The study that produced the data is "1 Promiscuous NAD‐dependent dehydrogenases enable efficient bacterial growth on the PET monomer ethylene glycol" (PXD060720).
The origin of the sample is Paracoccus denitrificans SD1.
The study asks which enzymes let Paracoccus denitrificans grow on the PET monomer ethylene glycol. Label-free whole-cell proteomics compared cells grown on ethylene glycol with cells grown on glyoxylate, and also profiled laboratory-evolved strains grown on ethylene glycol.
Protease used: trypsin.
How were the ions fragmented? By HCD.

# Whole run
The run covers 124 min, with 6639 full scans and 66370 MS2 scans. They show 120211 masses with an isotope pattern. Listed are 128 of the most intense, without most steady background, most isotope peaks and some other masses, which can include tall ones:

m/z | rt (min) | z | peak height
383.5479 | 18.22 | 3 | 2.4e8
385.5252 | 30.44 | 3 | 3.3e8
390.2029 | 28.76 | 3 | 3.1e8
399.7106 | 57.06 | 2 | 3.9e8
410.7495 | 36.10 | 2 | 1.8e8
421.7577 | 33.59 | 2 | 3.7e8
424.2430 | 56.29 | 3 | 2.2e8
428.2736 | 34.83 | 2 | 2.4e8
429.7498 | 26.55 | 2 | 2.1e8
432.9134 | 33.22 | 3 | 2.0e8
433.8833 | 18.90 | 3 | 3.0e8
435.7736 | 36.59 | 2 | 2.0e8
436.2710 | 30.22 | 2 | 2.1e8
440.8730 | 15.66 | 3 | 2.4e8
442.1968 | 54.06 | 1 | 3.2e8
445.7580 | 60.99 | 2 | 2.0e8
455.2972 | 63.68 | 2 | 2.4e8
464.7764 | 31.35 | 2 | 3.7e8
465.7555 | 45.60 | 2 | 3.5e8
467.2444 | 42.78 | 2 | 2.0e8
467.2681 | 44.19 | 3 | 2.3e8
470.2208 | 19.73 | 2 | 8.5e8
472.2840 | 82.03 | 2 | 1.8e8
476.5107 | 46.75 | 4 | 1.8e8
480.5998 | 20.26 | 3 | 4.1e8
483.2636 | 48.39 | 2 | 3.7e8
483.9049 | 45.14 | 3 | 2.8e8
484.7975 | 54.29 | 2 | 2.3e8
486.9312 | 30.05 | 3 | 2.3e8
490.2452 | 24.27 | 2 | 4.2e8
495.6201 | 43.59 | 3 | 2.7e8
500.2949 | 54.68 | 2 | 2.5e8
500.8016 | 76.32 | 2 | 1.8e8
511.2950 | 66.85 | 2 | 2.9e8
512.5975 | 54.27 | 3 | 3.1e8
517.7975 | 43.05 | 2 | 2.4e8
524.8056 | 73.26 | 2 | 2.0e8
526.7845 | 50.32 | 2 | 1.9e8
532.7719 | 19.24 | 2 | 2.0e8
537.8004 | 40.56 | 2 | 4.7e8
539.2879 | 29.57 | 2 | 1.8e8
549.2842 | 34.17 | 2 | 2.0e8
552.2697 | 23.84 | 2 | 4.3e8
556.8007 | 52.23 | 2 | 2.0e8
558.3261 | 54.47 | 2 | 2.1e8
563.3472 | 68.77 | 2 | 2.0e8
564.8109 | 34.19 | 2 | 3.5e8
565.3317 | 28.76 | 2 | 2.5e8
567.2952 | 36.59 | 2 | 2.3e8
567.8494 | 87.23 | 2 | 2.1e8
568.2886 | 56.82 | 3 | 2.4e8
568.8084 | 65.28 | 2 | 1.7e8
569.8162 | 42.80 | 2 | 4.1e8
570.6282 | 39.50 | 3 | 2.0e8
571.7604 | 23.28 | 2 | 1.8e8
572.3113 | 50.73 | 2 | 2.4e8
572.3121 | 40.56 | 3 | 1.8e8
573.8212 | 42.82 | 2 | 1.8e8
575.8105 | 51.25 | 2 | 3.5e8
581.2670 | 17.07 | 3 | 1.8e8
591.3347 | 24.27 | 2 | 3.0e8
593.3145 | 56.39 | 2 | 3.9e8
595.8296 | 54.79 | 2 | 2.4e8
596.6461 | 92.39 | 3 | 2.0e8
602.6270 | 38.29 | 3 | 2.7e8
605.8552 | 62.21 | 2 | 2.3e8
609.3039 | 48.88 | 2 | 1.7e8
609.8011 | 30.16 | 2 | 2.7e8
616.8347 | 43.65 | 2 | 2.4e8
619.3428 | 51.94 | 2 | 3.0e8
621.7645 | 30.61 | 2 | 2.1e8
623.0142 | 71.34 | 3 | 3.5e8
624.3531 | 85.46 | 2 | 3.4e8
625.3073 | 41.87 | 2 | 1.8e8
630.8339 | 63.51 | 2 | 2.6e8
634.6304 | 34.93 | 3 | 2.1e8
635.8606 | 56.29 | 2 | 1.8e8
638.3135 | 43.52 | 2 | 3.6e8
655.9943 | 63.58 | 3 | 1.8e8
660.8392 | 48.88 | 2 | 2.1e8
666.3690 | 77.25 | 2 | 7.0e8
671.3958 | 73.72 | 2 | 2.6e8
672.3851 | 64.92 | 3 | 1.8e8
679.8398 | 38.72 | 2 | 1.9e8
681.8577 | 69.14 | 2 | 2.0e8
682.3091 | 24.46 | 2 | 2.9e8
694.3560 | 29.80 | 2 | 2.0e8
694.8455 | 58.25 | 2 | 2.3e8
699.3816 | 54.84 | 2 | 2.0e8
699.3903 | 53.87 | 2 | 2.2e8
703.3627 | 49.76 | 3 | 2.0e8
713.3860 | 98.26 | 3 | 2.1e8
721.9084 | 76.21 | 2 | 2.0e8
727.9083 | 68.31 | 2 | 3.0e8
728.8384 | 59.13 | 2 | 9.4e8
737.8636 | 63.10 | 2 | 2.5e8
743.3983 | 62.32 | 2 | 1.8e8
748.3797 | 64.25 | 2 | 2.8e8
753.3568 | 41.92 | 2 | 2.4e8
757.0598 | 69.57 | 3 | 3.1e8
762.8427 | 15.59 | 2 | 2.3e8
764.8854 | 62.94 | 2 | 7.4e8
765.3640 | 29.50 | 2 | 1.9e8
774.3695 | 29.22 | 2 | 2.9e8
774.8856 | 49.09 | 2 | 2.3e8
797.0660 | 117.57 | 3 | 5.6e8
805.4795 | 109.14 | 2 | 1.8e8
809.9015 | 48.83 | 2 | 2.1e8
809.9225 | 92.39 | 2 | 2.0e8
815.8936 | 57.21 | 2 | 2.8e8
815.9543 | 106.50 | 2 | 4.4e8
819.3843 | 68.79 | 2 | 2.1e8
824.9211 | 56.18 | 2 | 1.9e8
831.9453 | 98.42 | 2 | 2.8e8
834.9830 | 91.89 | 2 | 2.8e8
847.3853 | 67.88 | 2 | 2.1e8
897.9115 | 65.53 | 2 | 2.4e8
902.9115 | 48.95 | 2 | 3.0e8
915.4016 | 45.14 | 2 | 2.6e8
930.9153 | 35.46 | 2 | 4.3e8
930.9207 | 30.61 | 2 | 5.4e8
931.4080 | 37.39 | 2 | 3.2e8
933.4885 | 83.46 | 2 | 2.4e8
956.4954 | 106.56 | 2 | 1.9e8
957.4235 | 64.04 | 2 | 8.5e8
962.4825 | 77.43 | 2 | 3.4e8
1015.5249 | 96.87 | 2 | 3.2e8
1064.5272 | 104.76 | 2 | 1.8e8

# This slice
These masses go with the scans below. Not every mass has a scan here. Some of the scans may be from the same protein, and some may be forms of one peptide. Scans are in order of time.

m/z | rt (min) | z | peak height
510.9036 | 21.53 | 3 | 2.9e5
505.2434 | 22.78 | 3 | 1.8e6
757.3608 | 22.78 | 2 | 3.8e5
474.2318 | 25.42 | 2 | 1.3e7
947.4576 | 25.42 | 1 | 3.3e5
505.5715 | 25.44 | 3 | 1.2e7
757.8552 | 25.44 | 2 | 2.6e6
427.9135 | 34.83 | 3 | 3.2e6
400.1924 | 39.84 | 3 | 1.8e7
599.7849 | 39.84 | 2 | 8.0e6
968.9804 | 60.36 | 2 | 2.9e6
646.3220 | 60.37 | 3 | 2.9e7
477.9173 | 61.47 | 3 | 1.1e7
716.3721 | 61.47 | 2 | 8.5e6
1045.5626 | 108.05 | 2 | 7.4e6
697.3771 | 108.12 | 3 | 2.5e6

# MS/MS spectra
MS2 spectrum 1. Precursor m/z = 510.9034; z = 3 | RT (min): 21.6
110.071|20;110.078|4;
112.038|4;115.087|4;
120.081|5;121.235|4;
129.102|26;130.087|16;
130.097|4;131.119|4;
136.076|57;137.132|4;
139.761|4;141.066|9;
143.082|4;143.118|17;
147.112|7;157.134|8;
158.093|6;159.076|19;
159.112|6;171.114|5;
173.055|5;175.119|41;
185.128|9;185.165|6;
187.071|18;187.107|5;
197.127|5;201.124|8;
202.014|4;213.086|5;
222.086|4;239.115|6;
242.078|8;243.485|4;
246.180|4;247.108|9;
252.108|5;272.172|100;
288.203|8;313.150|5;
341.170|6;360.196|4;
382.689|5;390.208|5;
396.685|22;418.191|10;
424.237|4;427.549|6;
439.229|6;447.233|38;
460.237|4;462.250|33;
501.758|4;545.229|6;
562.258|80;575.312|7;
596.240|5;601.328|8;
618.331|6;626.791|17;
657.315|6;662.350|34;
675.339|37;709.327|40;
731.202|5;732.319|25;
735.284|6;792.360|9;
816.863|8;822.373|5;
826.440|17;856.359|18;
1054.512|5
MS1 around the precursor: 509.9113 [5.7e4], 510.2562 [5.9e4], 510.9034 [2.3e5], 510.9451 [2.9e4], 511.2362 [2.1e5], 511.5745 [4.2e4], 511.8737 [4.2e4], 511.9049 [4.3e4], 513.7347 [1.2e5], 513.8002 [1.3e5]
Peaks accounted for:
  175.119 y1 +R
  390.208 y3 +SQ
  447.233 y4 +G
  562.258 y5 +N(+0.98)
  675.339 y6 +I
  822.373 y7 +M(+15.99)
  187.071 b2 +GE
  596.240 b7
  709.327 b8 +L
  856.359 b9 +M(+15.99)
  158.093 y1-NH3
  545.229 y5-NH3
  792.360 b9-CH4SO
  159.076 a2
  252.108 GGH internal
  110.071 imm H
Suggested sequence: GEGGHSALM(+15.99)IN(+0.98)GSQR
Conf.: 0.99
Close rivals: n/a

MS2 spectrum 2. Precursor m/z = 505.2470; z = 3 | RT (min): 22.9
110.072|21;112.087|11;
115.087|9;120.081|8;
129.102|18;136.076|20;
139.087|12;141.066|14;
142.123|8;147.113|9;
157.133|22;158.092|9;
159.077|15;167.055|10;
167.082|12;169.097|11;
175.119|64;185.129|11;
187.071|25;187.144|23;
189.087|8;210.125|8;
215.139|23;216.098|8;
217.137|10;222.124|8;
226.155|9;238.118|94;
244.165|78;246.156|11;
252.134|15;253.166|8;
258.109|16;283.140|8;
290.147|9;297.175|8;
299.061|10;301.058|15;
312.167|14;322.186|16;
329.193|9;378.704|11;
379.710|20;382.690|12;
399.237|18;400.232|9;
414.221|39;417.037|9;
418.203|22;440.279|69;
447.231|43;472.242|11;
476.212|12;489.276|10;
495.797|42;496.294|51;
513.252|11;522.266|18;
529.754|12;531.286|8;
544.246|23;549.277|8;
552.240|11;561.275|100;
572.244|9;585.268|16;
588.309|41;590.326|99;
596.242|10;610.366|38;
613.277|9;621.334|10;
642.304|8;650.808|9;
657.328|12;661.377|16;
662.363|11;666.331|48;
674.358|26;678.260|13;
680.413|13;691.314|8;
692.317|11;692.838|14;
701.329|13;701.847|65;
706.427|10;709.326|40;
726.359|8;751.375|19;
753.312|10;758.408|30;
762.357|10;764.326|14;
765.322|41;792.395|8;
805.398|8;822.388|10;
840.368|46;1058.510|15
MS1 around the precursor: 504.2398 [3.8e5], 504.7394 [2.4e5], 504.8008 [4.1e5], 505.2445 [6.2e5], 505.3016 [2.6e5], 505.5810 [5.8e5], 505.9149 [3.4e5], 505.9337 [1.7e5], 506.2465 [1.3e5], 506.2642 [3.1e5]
Against scan 1, this peptide measures about 16.97 Da lighter. Shared peaks include scan 1's b2, b7, b8, y1 and y4. Moved by the same mass: that scan's y7 to 805.398.
Peaks accounted for:
  175.119 y1 +R
  447.231 y4 +GSQ
  561.275 y5 +N
  674.358 y6 +I
  805.398 y7 +M
  187.071 b2 +GE
  596.242 b7
  709.326 b8 +L
  840.368 b9 +M
  158.092 y1-NH3
  544.246 y5-NH3
  657.328 y6-NH3
  691.314 b8-H2O
  159.077 a2
  216.098 a3
  110.072 imm H
  112.087 imm R-NH3
Suggested sequence: GEGGHSALMINGSQR
Conf.: 0.90
Close rivals: n/a
Likely interfering peptide: ADAYGLGADR [z=2] - b3 258.109, y2 290.147, y4 418.203, y5 531.286, y6 588.309, y7 751.375

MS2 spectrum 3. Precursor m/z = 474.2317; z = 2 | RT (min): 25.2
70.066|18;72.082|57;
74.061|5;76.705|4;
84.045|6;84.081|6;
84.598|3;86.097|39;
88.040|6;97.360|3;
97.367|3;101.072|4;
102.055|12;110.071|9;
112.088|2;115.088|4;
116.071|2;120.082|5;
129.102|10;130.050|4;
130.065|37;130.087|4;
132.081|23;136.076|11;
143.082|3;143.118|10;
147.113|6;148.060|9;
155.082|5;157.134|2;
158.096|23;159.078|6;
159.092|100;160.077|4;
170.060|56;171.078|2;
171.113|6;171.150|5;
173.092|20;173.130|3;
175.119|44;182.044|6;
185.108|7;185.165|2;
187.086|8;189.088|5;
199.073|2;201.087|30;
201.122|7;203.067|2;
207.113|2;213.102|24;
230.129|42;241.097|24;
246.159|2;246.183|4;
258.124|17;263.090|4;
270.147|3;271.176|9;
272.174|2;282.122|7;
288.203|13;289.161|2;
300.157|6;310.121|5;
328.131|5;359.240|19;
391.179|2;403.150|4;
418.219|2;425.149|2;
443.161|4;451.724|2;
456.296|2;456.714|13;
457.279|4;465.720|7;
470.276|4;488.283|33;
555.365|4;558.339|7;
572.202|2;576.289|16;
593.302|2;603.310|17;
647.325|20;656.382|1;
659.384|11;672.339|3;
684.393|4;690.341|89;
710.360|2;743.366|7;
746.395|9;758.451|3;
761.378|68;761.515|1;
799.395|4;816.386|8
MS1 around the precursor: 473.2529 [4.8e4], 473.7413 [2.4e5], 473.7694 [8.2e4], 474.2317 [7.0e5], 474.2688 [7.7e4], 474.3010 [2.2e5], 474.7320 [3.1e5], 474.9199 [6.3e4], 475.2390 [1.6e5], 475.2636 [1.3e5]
Peaks accounted for:
  175.119 y1 +R
  288.203 y2 +I
  359.240 y3 +A
  488.283 y4 +E
  603.310 y5 +D
  690.341 y6 +S
  761.378 y7 +A
  258.124 b2 +WA
  271.176 y2-NH3
  470.276 y4-H2O
  743.366 y7-H2O
  230.129 a2
  465.720 precursor-NH3^2
  159.078 AS internal
  173.092 EA-CO internal
  201.087 EA internal
  203.067 SD internal
  84.045 imm E-H2O
  86.097 imm L/I
  88.040 imm D
  102.055 imm E
  112.088 imm R-NH3
  159.092 imm W
Suggested sequence: WASDEAIR
Conf.: 0.99
Close rivals: n/a

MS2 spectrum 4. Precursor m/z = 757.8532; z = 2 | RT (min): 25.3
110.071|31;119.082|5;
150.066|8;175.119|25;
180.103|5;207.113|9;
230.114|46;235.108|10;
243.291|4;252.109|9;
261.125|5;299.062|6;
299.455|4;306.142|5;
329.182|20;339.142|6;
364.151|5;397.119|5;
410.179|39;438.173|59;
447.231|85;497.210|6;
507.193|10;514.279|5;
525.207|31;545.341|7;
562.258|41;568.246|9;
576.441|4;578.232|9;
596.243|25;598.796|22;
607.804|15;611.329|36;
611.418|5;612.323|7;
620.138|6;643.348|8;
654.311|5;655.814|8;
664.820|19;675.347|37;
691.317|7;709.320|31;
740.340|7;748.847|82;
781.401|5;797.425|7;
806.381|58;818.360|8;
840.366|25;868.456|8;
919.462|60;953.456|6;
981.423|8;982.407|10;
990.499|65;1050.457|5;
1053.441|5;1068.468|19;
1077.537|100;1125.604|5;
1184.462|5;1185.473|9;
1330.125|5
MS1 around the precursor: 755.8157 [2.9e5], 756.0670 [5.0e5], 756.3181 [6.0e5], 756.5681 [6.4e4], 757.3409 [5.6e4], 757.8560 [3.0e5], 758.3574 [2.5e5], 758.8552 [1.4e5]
Compared with scan 2, this peptide measures about 0.97 Da heavier. The peaks in common include that scan's b7, b8, b9, y1 and y4. Shifted by that mass: scan 2's y5 to 562.258, y7 to 806.381.
Peaks accounted for:
  175.119 y1 +R
  447.231 y4 +GSQ
  562.258 y5 +N(+0.98)
  675.347 y6 +I
  806.381 y7 +M
  919.462 y8 +L
  990.499 y9 +A
  1077.537 y10 +S
  607.804 y11^2 +H
  664.820 y13^2 +GG
  438.173 b5
  525.207 b6 +S
  596.243 b7 +A
  709.320 b8 +L
  840.366 b9 +M
  953.456 b10 +I
  1068.468 b11 +N(+0.98)
  598.796 y11-H2O^2
  655.814 y13-H2O^2
  507.193 b6-H2O
  578.232 b7-H2O
  691.317 b8-H2O
  1050.457 b11-H2O
  410.179 a5
  497.210 a6
  568.246 a7
  748.847 precursor-H2O^2
  252.109 GGH internal
  339.142 GGHS internal
  110.071 imm H
Suggested sequence: GEGGHSALMIN(+0.98)GSQR
Conf.: 0.99
Close rivals: n/a

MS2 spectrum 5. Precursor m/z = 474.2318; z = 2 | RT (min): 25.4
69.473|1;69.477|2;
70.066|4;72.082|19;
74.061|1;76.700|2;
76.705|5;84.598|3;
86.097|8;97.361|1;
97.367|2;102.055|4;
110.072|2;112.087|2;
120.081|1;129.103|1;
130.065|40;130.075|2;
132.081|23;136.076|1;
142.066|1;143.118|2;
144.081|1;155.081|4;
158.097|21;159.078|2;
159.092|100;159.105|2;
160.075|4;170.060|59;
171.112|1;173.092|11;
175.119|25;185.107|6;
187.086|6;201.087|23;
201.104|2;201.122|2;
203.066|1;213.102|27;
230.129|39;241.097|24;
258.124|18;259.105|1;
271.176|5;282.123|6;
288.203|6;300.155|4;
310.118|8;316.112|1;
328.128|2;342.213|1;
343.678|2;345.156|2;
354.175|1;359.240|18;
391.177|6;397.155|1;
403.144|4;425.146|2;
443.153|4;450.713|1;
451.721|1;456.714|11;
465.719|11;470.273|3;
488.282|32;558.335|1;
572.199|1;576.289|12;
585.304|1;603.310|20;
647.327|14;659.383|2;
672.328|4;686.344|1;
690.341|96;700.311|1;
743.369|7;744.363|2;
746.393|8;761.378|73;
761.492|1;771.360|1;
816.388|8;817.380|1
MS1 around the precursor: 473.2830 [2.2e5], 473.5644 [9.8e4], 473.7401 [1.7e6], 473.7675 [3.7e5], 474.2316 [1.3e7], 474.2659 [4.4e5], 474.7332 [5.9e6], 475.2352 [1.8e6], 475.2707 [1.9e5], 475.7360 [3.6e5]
The same precursor as scan 3 and at about the same time. Recurring here: that scan's b2, y1, y2, y3, y4, y5, y6 and y7.
Peaks accounted for:
  175.119 y1 +R
  288.203 y2 +I
  359.240 y3 +A
  488.282 y4 +E
  603.310 y5 +D
  690.341 y6 +S
  761.378 y7 +A
  258.124 b2 +WA
  345.156 b3 +S
  271.176 y2-NH3
  342.213 y3-NH3
  470.273 y4-H2O
  585.304 y5-H2O
  672.328 y6-H2O
  743.369 y7-H2O
  230.129 a2
  465.719 precursor-NH3^2
  159.078 AS internal
  173.092 EA-CO internal
  201.087 EA internal
  203.066 SD internal
  316.112 DEA internal
  403.144 ASDE internal
  86.097 imm L/I
  102.055 imm E
  112.087 imm R-NH3
  159.092 imm W
Suggested sequence: WASDEAIR
Conf.: 0.99
Close rivals: n/a

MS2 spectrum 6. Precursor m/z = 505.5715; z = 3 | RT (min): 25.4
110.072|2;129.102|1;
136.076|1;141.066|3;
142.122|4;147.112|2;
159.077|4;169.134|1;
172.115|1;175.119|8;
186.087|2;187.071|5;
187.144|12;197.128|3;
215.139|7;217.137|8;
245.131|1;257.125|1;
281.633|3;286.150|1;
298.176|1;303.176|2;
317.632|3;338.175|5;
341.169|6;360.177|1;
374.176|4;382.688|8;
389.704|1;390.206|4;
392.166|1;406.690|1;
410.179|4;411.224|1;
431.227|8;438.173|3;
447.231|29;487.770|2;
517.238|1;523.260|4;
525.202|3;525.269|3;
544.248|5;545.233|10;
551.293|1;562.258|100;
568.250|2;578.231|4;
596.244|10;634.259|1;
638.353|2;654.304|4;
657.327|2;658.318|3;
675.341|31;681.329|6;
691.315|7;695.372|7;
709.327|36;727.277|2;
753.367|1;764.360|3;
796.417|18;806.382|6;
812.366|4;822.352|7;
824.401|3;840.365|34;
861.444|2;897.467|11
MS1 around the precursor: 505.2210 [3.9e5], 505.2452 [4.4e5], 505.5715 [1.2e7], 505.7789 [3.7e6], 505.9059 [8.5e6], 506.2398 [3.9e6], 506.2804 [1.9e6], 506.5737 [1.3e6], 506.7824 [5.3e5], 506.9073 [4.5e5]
Same neutral mass as scan 4, at another charge and at about the same time. The peaks in common include that scan's b7, b8, b9, y1, y4, y5, y6 and y7.
Peaks accounted for:
  175.119 y1 +R
  303.176 y2 +Q
  390.206 y3 +S
  447.231 y4 +G
  562.258 y5 +N(+0.98)
  281.633 y5^2
  675.341 y6 +I
  338.175 y6^2
  806.382 y7 +M
  187.071 b2 +GE
  438.173 b5 +GGH
  525.202 b6 +S
  596.244 b7 +A
  709.327 b8 +L
  840.365 b9 +M
  286.150 y2-NH3
  544.248 y5-H2O
  545.233 y5-NH3
  657.327 y6-H2O
  658.318 y6-NH3
  578.231 b7-H2O
  691.315 b8-H2O
  822.352 b9-H2O
  159.077 a2
  410.179 a5
  568.250 a7
  681.329 a8
  812.366 a9
  217.137 LM-CO internal
  245.131 LM internal
  110.072 imm H
Suggested sequence: GEGGHSALMIN(+0.98)GSQR
Conf.: 0.99
Close rivals: n/a

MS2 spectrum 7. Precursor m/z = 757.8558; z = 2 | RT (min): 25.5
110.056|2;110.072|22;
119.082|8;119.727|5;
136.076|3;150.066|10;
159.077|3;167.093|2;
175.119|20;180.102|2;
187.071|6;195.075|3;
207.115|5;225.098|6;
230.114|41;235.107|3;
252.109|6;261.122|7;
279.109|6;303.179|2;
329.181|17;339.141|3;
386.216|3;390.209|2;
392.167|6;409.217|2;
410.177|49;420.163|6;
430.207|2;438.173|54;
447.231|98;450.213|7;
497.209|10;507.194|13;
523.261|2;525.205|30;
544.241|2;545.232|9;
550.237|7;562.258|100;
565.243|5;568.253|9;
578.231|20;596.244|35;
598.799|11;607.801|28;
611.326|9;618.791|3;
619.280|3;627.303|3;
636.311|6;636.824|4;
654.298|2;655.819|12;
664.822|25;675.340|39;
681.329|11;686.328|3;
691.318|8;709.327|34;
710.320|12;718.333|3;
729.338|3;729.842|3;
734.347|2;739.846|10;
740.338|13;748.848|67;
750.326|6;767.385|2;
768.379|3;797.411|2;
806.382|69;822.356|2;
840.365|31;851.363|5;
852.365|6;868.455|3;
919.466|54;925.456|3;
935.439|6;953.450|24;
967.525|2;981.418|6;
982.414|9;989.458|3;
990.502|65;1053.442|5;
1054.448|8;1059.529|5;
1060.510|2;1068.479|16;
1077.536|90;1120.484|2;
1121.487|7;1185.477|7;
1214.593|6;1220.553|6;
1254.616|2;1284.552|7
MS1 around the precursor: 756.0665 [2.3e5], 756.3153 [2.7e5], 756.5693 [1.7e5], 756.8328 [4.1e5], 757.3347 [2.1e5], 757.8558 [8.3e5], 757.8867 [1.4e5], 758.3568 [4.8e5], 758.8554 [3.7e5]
The same neutral mass as scan 6, at another charge and at about the same time. The peaks in common include scan 6's b9, y1, y2, y3, y4, y5, y6 and y7.
Peaks accounted for:
  175.119 y1 +R
  303.179 y2 +Q
  390.209 y3 +S
  447.231 y4 +G
  562.258 y5 +N(+0.98)
  675.340 y6 +I
  806.382 y7 +M
  919.466 y8 +L
  990.502 y9 +A
  1077.536 y10 +S
  1214.593 y11 +H
  607.801 y11^2
  636.311 y12^2 +G
  664.822 y13^2 +G
  729.338 y14^2 +E
  187.071 b2 +GE
  438.173 b5 +GGH
  525.205 b6 +S
  596.244 b7 +A
  709.327 b8 +L
  840.365 b9 +M
  953.450 b10 +I
  1068.479 b11 +N(+0.98)
  430.207 y4-NH3
  544.241 y5-H2O
  545.232 y5-NH3
  1059.529 y10-H2O
  1060.510 y10-NH3
  598.799 y11-H2O^2
  627.303 y12-H2O^2
  655.819 y13-H2O^2
  420.163 b5-H2O
  507.194 b6-H2O
  578.231 b7-H2O
  691.318 b8-H2O
  822.356 b9-H2O
  935.439 b10-H2O
  159.077 a2
  410.177 a5
  497.209 a6
  681.329 a8
  925.456 a10
  748.848 precursor-H2O^2
  225.098 HS internal
  252.109 GGH internal
  339.141 GGHS internal
  409.217 HSAL internal
  110.072 imm H
  729.842 y14^2 iso1
Suggested sequence: GEGGHSALMIN(+0.98)GSQR
Conf.: 0.99
Close rivals: n/a

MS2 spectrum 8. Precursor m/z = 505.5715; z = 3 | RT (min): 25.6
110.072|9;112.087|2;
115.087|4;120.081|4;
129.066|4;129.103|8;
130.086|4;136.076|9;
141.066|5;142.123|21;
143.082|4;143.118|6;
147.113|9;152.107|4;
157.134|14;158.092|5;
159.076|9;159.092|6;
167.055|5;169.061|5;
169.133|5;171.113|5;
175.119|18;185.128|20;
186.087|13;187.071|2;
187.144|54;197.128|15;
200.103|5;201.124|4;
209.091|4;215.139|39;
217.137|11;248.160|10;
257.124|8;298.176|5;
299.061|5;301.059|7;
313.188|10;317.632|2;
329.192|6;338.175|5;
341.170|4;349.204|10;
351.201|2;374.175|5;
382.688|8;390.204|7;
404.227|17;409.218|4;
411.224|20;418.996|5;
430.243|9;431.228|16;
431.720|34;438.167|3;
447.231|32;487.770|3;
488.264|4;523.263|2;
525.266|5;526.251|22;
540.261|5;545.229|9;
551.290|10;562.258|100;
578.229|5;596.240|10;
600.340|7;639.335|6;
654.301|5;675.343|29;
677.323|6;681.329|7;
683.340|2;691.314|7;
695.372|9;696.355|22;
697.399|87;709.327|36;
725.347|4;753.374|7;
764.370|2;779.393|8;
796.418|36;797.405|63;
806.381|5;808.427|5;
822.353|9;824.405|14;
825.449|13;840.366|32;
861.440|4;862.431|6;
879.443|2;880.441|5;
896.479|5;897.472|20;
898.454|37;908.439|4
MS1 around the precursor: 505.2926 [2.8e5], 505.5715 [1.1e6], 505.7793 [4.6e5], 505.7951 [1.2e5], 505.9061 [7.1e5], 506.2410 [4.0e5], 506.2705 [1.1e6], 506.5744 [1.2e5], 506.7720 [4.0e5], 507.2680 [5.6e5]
Same precursor as scan 6 and at about the same time. Shared peaks include scan 6's b8, b9, y1, y4, y5, y6, y6^2 and y7.
Peaks accounted for:
  175.119 y1 +R
  447.231 y4 +GSQ
  562.258 y5 +N(+0.98)
  675.343 y6 +I
  338.175 y6^2
  806.381 y7 +M
  187.071 b2 +GE
  596.240 b7
  709.327 b8 +L
  840.366 b9 +M
  158.092 y1-NH3
  545.229 y5-NH3
  169.061 b2-H2O
  578.229 b7-H2O
  691.314 b8-H2O
  822.353 b9-H2O
  159.076 a2
  681.329 a8
  409.218 HSAL internal
  110.072 imm H
  112.087 imm R-NH3
Suggested sequence: GEGGHSALMIN(+0.98)GSQR
Conf.: 0.99
Close rivals: n/a

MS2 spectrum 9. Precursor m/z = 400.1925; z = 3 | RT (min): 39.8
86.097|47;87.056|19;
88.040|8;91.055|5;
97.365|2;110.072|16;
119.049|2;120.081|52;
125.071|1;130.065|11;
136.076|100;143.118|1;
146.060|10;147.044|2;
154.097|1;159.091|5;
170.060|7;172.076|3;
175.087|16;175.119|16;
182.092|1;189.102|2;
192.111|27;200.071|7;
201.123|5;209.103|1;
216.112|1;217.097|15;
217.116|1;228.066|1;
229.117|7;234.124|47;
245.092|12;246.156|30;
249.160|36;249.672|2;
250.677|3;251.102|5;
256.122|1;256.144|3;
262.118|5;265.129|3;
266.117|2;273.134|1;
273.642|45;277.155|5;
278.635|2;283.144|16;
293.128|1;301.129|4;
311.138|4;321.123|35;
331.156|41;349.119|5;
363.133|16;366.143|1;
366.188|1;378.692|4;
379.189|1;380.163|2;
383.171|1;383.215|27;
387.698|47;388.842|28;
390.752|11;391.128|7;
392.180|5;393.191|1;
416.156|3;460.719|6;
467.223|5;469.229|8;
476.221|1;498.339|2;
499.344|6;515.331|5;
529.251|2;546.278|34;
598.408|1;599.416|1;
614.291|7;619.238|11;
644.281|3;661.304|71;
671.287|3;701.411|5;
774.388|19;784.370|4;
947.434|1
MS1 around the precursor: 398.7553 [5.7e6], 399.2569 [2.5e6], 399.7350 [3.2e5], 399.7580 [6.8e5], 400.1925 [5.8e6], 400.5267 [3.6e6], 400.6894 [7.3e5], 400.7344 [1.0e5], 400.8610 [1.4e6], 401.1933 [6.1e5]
Peaks accounted for:
  175.119 y1 +R
  246.156 y2 +A
  383.215 y3 +H
  192.111 y3^2
  546.278 y4 +Y
  273.642 y4^2
  661.304 y5 +D
  331.156 y5^2
  774.388 y6 +I
  387.698 y6^2
  469.229 y7^2 +Y
  262.118 b2 +NF
  366.188 y3-NH3
  529.251 y4-NH3
  265.129 y4-NH3^2
  644.281 y5-NH3
  378.692 y6-H2O^2
  379.189 y6-NH3^2
  460.719 y7-NH3^2
  245.092 b2-NH3
  87.056 a1
  234.124 a2
  201.123 ID-CO internal
  209.103 HA internal
  229.117 ID internal
  249.160 YI-CO internal
  273.134 YH-CO internal
  277.155 YI internal
  283.144 FY-CO internal
  301.129 YH internal
  311.138 FY internal
  392.180 YID internal
  416.156 DYH internal
  86.097 imm L/I
  88.040 imm D
  110.072 imm H
  120.081 imm F
  136.076 imm Y
Suggested sequence: NFYIDYHAR
Conf.: 0.99
Close rivals: n/a

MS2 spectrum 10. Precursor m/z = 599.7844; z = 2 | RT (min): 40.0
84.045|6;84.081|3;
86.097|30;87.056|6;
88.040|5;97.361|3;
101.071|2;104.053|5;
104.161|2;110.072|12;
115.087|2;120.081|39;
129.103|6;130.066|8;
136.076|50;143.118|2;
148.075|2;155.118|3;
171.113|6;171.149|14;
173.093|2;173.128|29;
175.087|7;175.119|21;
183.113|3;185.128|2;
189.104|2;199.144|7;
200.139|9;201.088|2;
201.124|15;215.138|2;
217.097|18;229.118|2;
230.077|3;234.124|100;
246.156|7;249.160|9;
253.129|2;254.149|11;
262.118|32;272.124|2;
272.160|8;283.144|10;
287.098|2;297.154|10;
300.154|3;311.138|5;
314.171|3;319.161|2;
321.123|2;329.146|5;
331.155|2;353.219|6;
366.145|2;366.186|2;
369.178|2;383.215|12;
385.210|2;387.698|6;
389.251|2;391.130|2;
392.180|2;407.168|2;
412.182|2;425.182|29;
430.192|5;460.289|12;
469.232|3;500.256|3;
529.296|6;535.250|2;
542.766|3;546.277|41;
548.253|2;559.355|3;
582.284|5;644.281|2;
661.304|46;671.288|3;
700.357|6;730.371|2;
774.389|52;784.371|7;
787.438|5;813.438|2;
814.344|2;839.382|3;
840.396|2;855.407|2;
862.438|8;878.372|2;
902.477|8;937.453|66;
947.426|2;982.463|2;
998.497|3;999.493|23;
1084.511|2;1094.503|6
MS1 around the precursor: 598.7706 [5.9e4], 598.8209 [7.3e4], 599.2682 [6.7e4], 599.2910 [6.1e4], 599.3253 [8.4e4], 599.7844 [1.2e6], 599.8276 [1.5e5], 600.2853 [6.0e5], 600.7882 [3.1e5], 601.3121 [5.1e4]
The same neutral mass as scan 9, in a different charge state and at about the same time. Shared peaks include that scan's y2, y3, y4, y5, y5^2, y6, y6^2 and y7^2.
Peaks accounted for:
  175.119 y1 +R
  246.156 y2 +A
  383.215 y3 +H
  546.277 y4 +Y
  661.304 y5 +D
  331.155 y5^2
  774.389 y6 +I
  387.698 y6^2
  937.453 y7 +Y
  469.232 y7^2
  1084.511 y8 +F
  542.766 y8^2
  262.118 b2 +NF
  425.182 b3 +Y
  366.186 y3-NH3
  644.281 y5-NH3
  407.168 b3-H2O
  87.056 a1
  234.124 a2
  201.124 ID-CO internal
  229.118 ID internal
  283.144 FY-CO internal
  311.138 FY internal
  392.180 YID internal
  86.097 imm L/I
  88.040 imm D
  110.072 imm H
  120.081 imm F
  136.076 imm Y
Suggested sequence: NFYIDYHAR
Conf.: 0.99
Close rivals: n/a

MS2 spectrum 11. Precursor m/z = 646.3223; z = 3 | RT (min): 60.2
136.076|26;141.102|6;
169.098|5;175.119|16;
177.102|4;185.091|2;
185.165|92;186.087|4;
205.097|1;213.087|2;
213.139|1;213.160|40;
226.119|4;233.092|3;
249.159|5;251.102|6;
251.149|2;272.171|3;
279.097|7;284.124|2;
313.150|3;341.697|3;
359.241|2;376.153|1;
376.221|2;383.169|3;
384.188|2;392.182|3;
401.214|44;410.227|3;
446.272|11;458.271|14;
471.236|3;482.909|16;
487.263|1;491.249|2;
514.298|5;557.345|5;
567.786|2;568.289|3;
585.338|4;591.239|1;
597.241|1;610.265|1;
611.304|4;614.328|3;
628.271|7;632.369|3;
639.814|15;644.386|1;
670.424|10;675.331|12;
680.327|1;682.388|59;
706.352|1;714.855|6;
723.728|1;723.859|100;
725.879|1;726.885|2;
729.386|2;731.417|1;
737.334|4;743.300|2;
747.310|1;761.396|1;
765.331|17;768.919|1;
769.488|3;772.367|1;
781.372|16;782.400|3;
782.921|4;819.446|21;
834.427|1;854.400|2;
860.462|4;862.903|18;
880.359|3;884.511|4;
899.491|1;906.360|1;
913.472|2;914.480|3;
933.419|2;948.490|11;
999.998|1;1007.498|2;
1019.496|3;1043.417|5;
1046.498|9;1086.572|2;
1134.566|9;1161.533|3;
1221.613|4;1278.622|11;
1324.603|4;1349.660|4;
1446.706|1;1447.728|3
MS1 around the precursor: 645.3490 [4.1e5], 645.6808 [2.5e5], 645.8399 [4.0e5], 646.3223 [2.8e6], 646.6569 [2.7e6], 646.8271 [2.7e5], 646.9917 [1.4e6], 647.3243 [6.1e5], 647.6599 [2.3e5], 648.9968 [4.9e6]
Peaks accounted for:
  175.119 y1 +R
  401.214 y3 +PE
  514.298 y4 +I
  585.338 y5 +A
  682.388 y6 +P
  341.697 y6^2
  819.446 y7 +H
  410.227 y7^2
  948.490 y8 +E
  1134.566 y9 +W
  567.786 y9^2
  611.304 y10^2 +S
  1278.622 y11 +G
  639.814 y11^2
  1349.660 y12 +A
  675.331 y12^2
  1446.706 y13 +P
  723.859 y13^2
  781.372 y14^2 +D
  862.903 y15^2 +Y
  213.160 b2 +VI
  376.221 b3 +Y
  491.249 b4 +D
  384.188 y3-NH3
  714.855 y13-H2O^2
  772.367 y14-H2O^2
  185.165 a2
  141.102 PA-CO internal
  169.098 PA internal
  185.091 DP-CO internal
  213.087 DP internal
  226.119 PAG internal
  251.102 YD-CO internal
  279.097 YD internal
  284.124 DPA internal
  313.150 PAGS internal
  392.182 IYD internal
  628.271 PAGSWE internal
  136.076 imm Y
Suggested sequence: VIYDPAGSWEHPAIPER
Conf.: 0.99
Close rivals: n/a

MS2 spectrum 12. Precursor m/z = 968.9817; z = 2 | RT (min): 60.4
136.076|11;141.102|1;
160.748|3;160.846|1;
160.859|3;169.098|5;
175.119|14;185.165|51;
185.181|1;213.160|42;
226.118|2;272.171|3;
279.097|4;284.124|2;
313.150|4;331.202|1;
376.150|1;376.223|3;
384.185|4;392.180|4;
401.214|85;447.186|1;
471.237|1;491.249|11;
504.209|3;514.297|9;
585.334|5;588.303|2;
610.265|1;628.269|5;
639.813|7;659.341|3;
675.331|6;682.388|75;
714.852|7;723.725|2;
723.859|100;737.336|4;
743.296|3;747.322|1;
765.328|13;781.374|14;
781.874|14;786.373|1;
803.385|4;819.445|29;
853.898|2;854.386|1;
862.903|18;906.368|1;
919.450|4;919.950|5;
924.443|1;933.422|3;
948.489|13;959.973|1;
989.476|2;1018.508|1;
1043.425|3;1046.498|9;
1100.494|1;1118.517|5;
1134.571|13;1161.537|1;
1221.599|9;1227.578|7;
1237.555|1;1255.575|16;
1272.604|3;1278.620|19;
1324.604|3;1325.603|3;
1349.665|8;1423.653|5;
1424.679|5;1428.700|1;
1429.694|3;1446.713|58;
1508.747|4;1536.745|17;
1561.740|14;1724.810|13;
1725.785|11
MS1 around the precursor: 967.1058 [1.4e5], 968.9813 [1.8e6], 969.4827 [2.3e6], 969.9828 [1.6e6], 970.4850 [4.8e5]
The same neutral mass as scan 11, in a different charge state and at about the same time. The peaks in common include that scan's y11, y11^2, y12, y12^2, y13, y13^2, y14^2 and y15^2.
Peaks accounted for:
  175.119 y1 +R
  401.214 y3 +PE
  514.297 y4 +I
  585.334 y5 +A
  682.388 y6 +P
  819.445 y7 +H
  948.489 y8 +E
  1134.571 y9 +W
  1221.599 y10 +S
  1278.620 y11 +G
  639.813 y11^2
  1349.665 y12 +A
  675.331 y12^2
  1446.713 y13 +P
  723.859 y13^2
  1561.740 y14 +D
  781.374 y14^2
  1724.810 y15 +Y
  862.903 y15^2
  919.450 y16^2 +I
  213.160 b2 +VI
  376.223 b3 +Y
  491.249 b4 +D
  588.303 b5 +P
  659.341 b6 +A
  803.385 b8 +GS
  989.476 b9 +W
  1118.517 b10 +E
  1255.575 b11 +H
  1423.653 b13 +PA
  1536.745 b14 +I
  384.185 y3-NH3
  1428.700 y13-H2O
  1429.694 y13-NH3
  714.852 y13-H2O^2
  853.898 y15-H2O^2
  854.386 y15-NH3^2
  1100.494 b10-H2O
  1237.555 b11-H2O
  185.165 a2
  1227.578 a11
  1508.747 a14
  959.973 precursor-H2O^2
  141.102 PA-CO internal
  169.098 PA internal
  226.118 PAG internal
  279.097 YD internal
  284.124 DPA internal
  313.150 PAGS internal
  376.150 YDP internal
  392.180 IYD internal
  447.186 YDPA internal
  628.269 PAGSWE internal
  136.076 imm Y
  781.874 y14^2 iso1
  919.950 y16^2 iso1
Suggested sequence: VIYDPAGSWEHPAIPER
Conf.: 0.99
Close rivals: n/a

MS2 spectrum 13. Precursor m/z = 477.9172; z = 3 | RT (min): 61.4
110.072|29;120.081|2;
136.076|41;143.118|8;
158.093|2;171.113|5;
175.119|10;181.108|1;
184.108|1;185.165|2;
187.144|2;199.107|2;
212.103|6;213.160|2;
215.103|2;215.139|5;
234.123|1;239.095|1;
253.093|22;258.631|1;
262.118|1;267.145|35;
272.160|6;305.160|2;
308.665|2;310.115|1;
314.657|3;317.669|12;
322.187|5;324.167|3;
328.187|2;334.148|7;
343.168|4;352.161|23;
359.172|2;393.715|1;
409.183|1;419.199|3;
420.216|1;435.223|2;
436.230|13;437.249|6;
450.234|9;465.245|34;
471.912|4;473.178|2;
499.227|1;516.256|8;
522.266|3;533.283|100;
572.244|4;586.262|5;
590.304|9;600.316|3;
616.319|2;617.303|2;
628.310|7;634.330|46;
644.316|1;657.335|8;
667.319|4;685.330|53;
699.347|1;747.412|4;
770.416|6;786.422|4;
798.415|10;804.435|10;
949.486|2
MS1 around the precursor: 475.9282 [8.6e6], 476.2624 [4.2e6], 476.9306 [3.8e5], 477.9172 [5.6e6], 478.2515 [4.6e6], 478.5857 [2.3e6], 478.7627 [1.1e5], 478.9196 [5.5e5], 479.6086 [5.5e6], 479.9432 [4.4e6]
Peaks accounted for:
  175.119 y1 +R
  322.187 y2 +F
  436.230 y3 +N
  533.283 y4 +P
  267.145 y4^2
  634.330 y5 +T
  317.669 y5^2
  747.412 y6 +I
  804.435 y7 +G
  253.093 b2 +HD
  352.161 b3 +V
  465.245 b4 +L
  628.310 b5 +Y
  314.657 b5^2
  685.330 b6 +G
  343.168 b6^2
  798.415 b7 +I
  450.234 b8^2 +T
  158.093 y1-NH3
  305.160 y2-NH3
  419.199 y3-NH3
  516.256 y4-NH3
  258.631 y4-NH3^2
  616.319 y5-H2O
  617.303 y5-NH3
  308.665 y5-H2O^2
  786.422 y7-H2O
  393.715 y7-H2O^2
  949.486 y8-H2O
  334.148 b3-H2O
  667.319 b6-H2O
  324.167 a3
  437.249 a4
  600.316 a5
  657.335 a6
  770.416 a7
  471.912 precursor-H2O^3
  143.118 GI-CO internal
  171.113 GI internal
  184.108 PN-CO internal
  185.165 VL-CO internal
  187.144 IT-CO internal
  199.107 TP internal
  212.103 PN internal
  213.160 VL internal
  215.103 DV internal
  215.139 IT internal
  234.123 NF-CO internal
  262.118 NF internal
  272.160 GIT internal
  328.187 DVL internal
  359.172 PNF internal
  435.223 YGIT internal
  110.072 imm H
  120.081 imm F
  136.076 imm Y
Suggested sequence: HDVLYGITPNFR
Conf.: 0.99
Close rivals: n/a

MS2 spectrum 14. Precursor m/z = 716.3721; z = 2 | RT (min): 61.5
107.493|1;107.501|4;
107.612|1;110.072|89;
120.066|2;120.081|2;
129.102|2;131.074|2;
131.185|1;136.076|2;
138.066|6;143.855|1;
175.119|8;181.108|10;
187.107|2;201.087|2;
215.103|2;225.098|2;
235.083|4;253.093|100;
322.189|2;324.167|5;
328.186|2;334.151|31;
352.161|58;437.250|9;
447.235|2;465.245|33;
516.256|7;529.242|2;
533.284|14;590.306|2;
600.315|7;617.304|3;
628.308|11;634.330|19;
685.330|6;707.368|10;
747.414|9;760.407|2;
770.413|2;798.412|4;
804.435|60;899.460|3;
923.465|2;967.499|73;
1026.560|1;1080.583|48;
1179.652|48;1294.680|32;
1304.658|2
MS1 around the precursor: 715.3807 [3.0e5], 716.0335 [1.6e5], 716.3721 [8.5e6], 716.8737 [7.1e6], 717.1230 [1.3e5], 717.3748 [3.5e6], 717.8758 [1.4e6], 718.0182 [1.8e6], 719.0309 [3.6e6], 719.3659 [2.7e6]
Same neutral mass as scan 13, in a different charge state and at about the same time. Recurring here: scan 13's b6, b7, y1, y2, y4, y5, y6 and y7.
Peaks accounted for:
  175.119 y1 +R
  322.189 y2 +F
  533.284 y4 +PN
  634.330 y5 +T
  747.414 y6 +I
  804.435 y7 +G
  967.499 y8 +Y
  1080.583 y9 +L
  1179.652 y10 +V
  1294.680 y11 +D
  253.093 b2 +HD
  352.161 b3 +V
  465.245 b4 +L
  628.308 b5 +Y
  685.330 b6 +G
  798.412 b7 +I
  899.460 b8 +T
  516.256 y4-NH3
  617.304 y5-NH3
  235.083 b2-H2O
  334.151 b3-H2O
  447.235 b4-H2O
  225.098 a2
  324.167 a3
  437.250 a4
  600.315 a5
  707.368 precursor-H2O^2
  187.107 DV-CO internal
  215.103 DV internal
  328.186 DVL internal
  110.072 imm H
  120.081 imm F
  136.076 imm Y
Suggested sequence: HDVLYGITPNFR
Conf.: 0.99
Close rivals: n/a

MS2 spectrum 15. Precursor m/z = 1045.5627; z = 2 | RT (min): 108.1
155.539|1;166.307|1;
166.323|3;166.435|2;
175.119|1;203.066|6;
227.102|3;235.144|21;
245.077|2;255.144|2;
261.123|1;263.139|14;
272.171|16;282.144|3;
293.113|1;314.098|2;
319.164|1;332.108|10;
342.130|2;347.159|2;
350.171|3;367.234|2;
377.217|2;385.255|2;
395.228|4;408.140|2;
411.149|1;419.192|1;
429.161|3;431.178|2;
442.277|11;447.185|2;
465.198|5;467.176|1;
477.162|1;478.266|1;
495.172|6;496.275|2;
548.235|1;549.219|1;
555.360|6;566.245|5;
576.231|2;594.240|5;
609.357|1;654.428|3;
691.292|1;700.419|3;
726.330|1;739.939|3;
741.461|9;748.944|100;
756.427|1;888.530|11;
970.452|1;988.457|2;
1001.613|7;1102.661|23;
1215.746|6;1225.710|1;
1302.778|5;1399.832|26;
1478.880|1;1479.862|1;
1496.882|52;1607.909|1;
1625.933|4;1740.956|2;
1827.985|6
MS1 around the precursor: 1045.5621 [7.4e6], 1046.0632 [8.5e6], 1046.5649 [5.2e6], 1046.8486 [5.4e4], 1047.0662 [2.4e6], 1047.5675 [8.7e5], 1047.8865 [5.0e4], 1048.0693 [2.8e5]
Peaks accounted for:
  175.119 y1 +R
  272.171 y2 +P
  385.255 y3 +I
  442.277 y4 +G
  555.360 y5 +I
  654.428 y6 +V
  741.461 y7 +S
  888.530 y8 +F
  1001.613 y9 +L
  1102.661 y10 +T
  1215.746 y11 +I
  1302.778 y12 +S
  1399.832 y13 +P
  700.419 y13^2
  1496.882 y14 +P
  748.944 y14^2
  1625.933 y15 +E
  1740.956 y16 +D
  1827.985 y17 +S
  263.139 b2 +YV
  350.171 b3 +S
  465.198 b4 +D
  594.240 b5 +E
  691.292 b6 +P
  988.457 b9 +PSI
  255.144 y2-NH3
  1478.880 y14-H2O
  1479.862 y14-NH3
  739.939 y14-H2O^2
  1607.909 y15-H2O
  447.185 b4-H2O
  576.231 b5-H2O
  970.452 b9-H2O
  235.144 a2
  566.245 a5
  203.066 SD internal
  227.102 EP internal
  245.077 DE internal
  282.144 PPS internal
  314.098 SDE-H2O internal
  332.108 SDE internal
  342.130 DEP internal
  395.228 PPSI internal
  429.161 SDEP internal
  431.178 VSDE internal
  496.275 PPSIT internal
  609.357 PPSITL internal
Suggested sequence: YVSDEPPSITLFSVIGIPR
Conf.: 0.99
Close rivals: n/a

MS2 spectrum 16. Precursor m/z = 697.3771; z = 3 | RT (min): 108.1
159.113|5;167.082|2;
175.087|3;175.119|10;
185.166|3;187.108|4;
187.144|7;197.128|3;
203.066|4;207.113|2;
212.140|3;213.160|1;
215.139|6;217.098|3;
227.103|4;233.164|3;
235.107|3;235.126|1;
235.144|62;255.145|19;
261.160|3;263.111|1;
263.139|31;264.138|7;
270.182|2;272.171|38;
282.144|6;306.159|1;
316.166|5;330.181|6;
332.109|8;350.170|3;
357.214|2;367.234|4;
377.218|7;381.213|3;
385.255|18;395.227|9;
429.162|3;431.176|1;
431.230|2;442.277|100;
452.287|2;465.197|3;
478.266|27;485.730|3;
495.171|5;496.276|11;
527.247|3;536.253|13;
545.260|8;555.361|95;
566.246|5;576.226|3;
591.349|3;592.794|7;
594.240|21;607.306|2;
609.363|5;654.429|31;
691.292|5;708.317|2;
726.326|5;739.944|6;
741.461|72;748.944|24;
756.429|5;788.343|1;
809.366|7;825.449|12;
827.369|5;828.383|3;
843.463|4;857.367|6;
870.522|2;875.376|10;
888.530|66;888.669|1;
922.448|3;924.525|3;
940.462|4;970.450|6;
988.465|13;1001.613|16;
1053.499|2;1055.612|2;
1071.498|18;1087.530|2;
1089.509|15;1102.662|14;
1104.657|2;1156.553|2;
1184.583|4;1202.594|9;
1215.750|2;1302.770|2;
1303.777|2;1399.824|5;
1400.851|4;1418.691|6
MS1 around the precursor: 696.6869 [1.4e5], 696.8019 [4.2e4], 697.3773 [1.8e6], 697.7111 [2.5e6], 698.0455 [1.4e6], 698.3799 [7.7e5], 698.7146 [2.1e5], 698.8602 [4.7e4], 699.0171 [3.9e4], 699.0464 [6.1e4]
Same neutral mass as scan 15, in a different charge state and at about the same time. Recurring here: that scan's y7, y8, y9, y10, y11, y12, y13 and y14^2.
Peaks accounted for:
  175.119 y1 +R
  272.171 y2 +P
  385.255 y3 +I
  442.277 y4 +G
  555.361 y5 +I
  654.429 y6 +V
  741.461 y7 +S
  888.530 y8 +F
  1001.613 y9 +L
  1102.662 y10 +T
  1215.750 y11 +I
  1302.770 y12 +S
  1399.824 y13 +P
  748.944 y14^2 +P
  263.139 b2 +YV
  350.170 b3 +S
  465.197 b4 +D
  594.240 b5 +E
  691.292 b6 +P
  788.343 b7 +P
  875.376 b8 +S
  988.465 b9 +I
  1089.509 b10 +T
  1202.594 b11 +L
  255.145 y2-NH3
  870.522 y8-H2O
  739.944 y14-H2O^2
  576.226 b5-H2O
  857.367 b8-H2O
  970.450 b9-H2O
  1071.498 b10-H2O
  1184.583 b11-H2O
  1418.691 b13-H2O
  235.144 a2
  566.246 a5
  159.113 VS-CO internal
  185.166 VI-CO internal
  187.108 VS internal
  187.144 IT-CO internal
  197.128 IT-H2O internal
  203.066 SD internal
  207.113 FS-CO internal
  213.160 VI internal
  215.139 IT internal
  217.098 FS-H2O internal
  227.103 EP internal
  233.164 LF-CO internal
  235.107 FS internal
  261.160 LF internal
  270.182 VIG internal
  282.144 PPS internal
  332.109 SDE internal
  357.214 SVIG internal
  395.227 PPSI internal
  429.162 SDEP internal
  431.176 VSDE internal
  496.276 PPSIT internal
  609.363 PPSITL internal
  1303.777 y12 iso1
Suggested sequence: YVSDEPPSITLFSVIGIPR
Conf.: 0.99
Close rivals: n/a

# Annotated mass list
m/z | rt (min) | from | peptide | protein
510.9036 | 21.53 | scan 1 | GEGGHSALM(+15.99)IN(+0.98)GSQR | Lipoprotein (A1AZ51)
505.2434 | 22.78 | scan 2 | GEGGHSALMINGSQR | Lipoprotein (A1AZ51)
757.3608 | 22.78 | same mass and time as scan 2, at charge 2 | GEGGHSALMINGSQR | Lipoprotein (A1AZ51)
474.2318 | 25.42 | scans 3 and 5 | WASDEAIR | Lipoprotein (A1AZ51)
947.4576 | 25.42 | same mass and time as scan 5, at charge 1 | WASDEAIR | Lipoprotein (A1AZ51)
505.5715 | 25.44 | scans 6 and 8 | GEGGHSALMIN(+0.98)GSQR | Lipoprotein (A1AZ51)
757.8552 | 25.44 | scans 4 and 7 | GEGGHSALMIN(+0.98)GSQR | Lipoprotein (A1AZ51)
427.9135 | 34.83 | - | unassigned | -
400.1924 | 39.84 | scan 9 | NFYIDYHAR | Lipoprotein (A1AZ51)
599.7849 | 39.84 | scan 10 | NFYIDYHAR | Lipoprotein (A1AZ51)
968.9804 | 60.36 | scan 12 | VIYDPAGSWEHPAIPER | Lipoprotein (A1AZ51)
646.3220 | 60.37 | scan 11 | VIYDPAGSWEHPAIPER | Lipoprotein (A1AZ51)
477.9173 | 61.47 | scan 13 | HDVLYGITPNFR | Lipoprotein (A1AZ51)
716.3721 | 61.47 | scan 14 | HDVLYGITPNFR | Lipoprotein (A1AZ51)
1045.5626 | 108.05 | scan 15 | YVSDEPPSITLFSVIGIPR | Lipoprotein (A1AZ51)
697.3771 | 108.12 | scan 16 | YVSDEPPSITLFSVIGIPR | Lipoprotein (A1AZ51)

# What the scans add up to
- Scans 1, 2, 3, 4, 5, 6, 7, 8, 9, 10, 11, 12, 13, 14, 15 and 16: 6 peptides of Lipoprotein (Pden_0431, A1AZ51). These scans cover residues 24-31 and 35-106 of its 215 residues.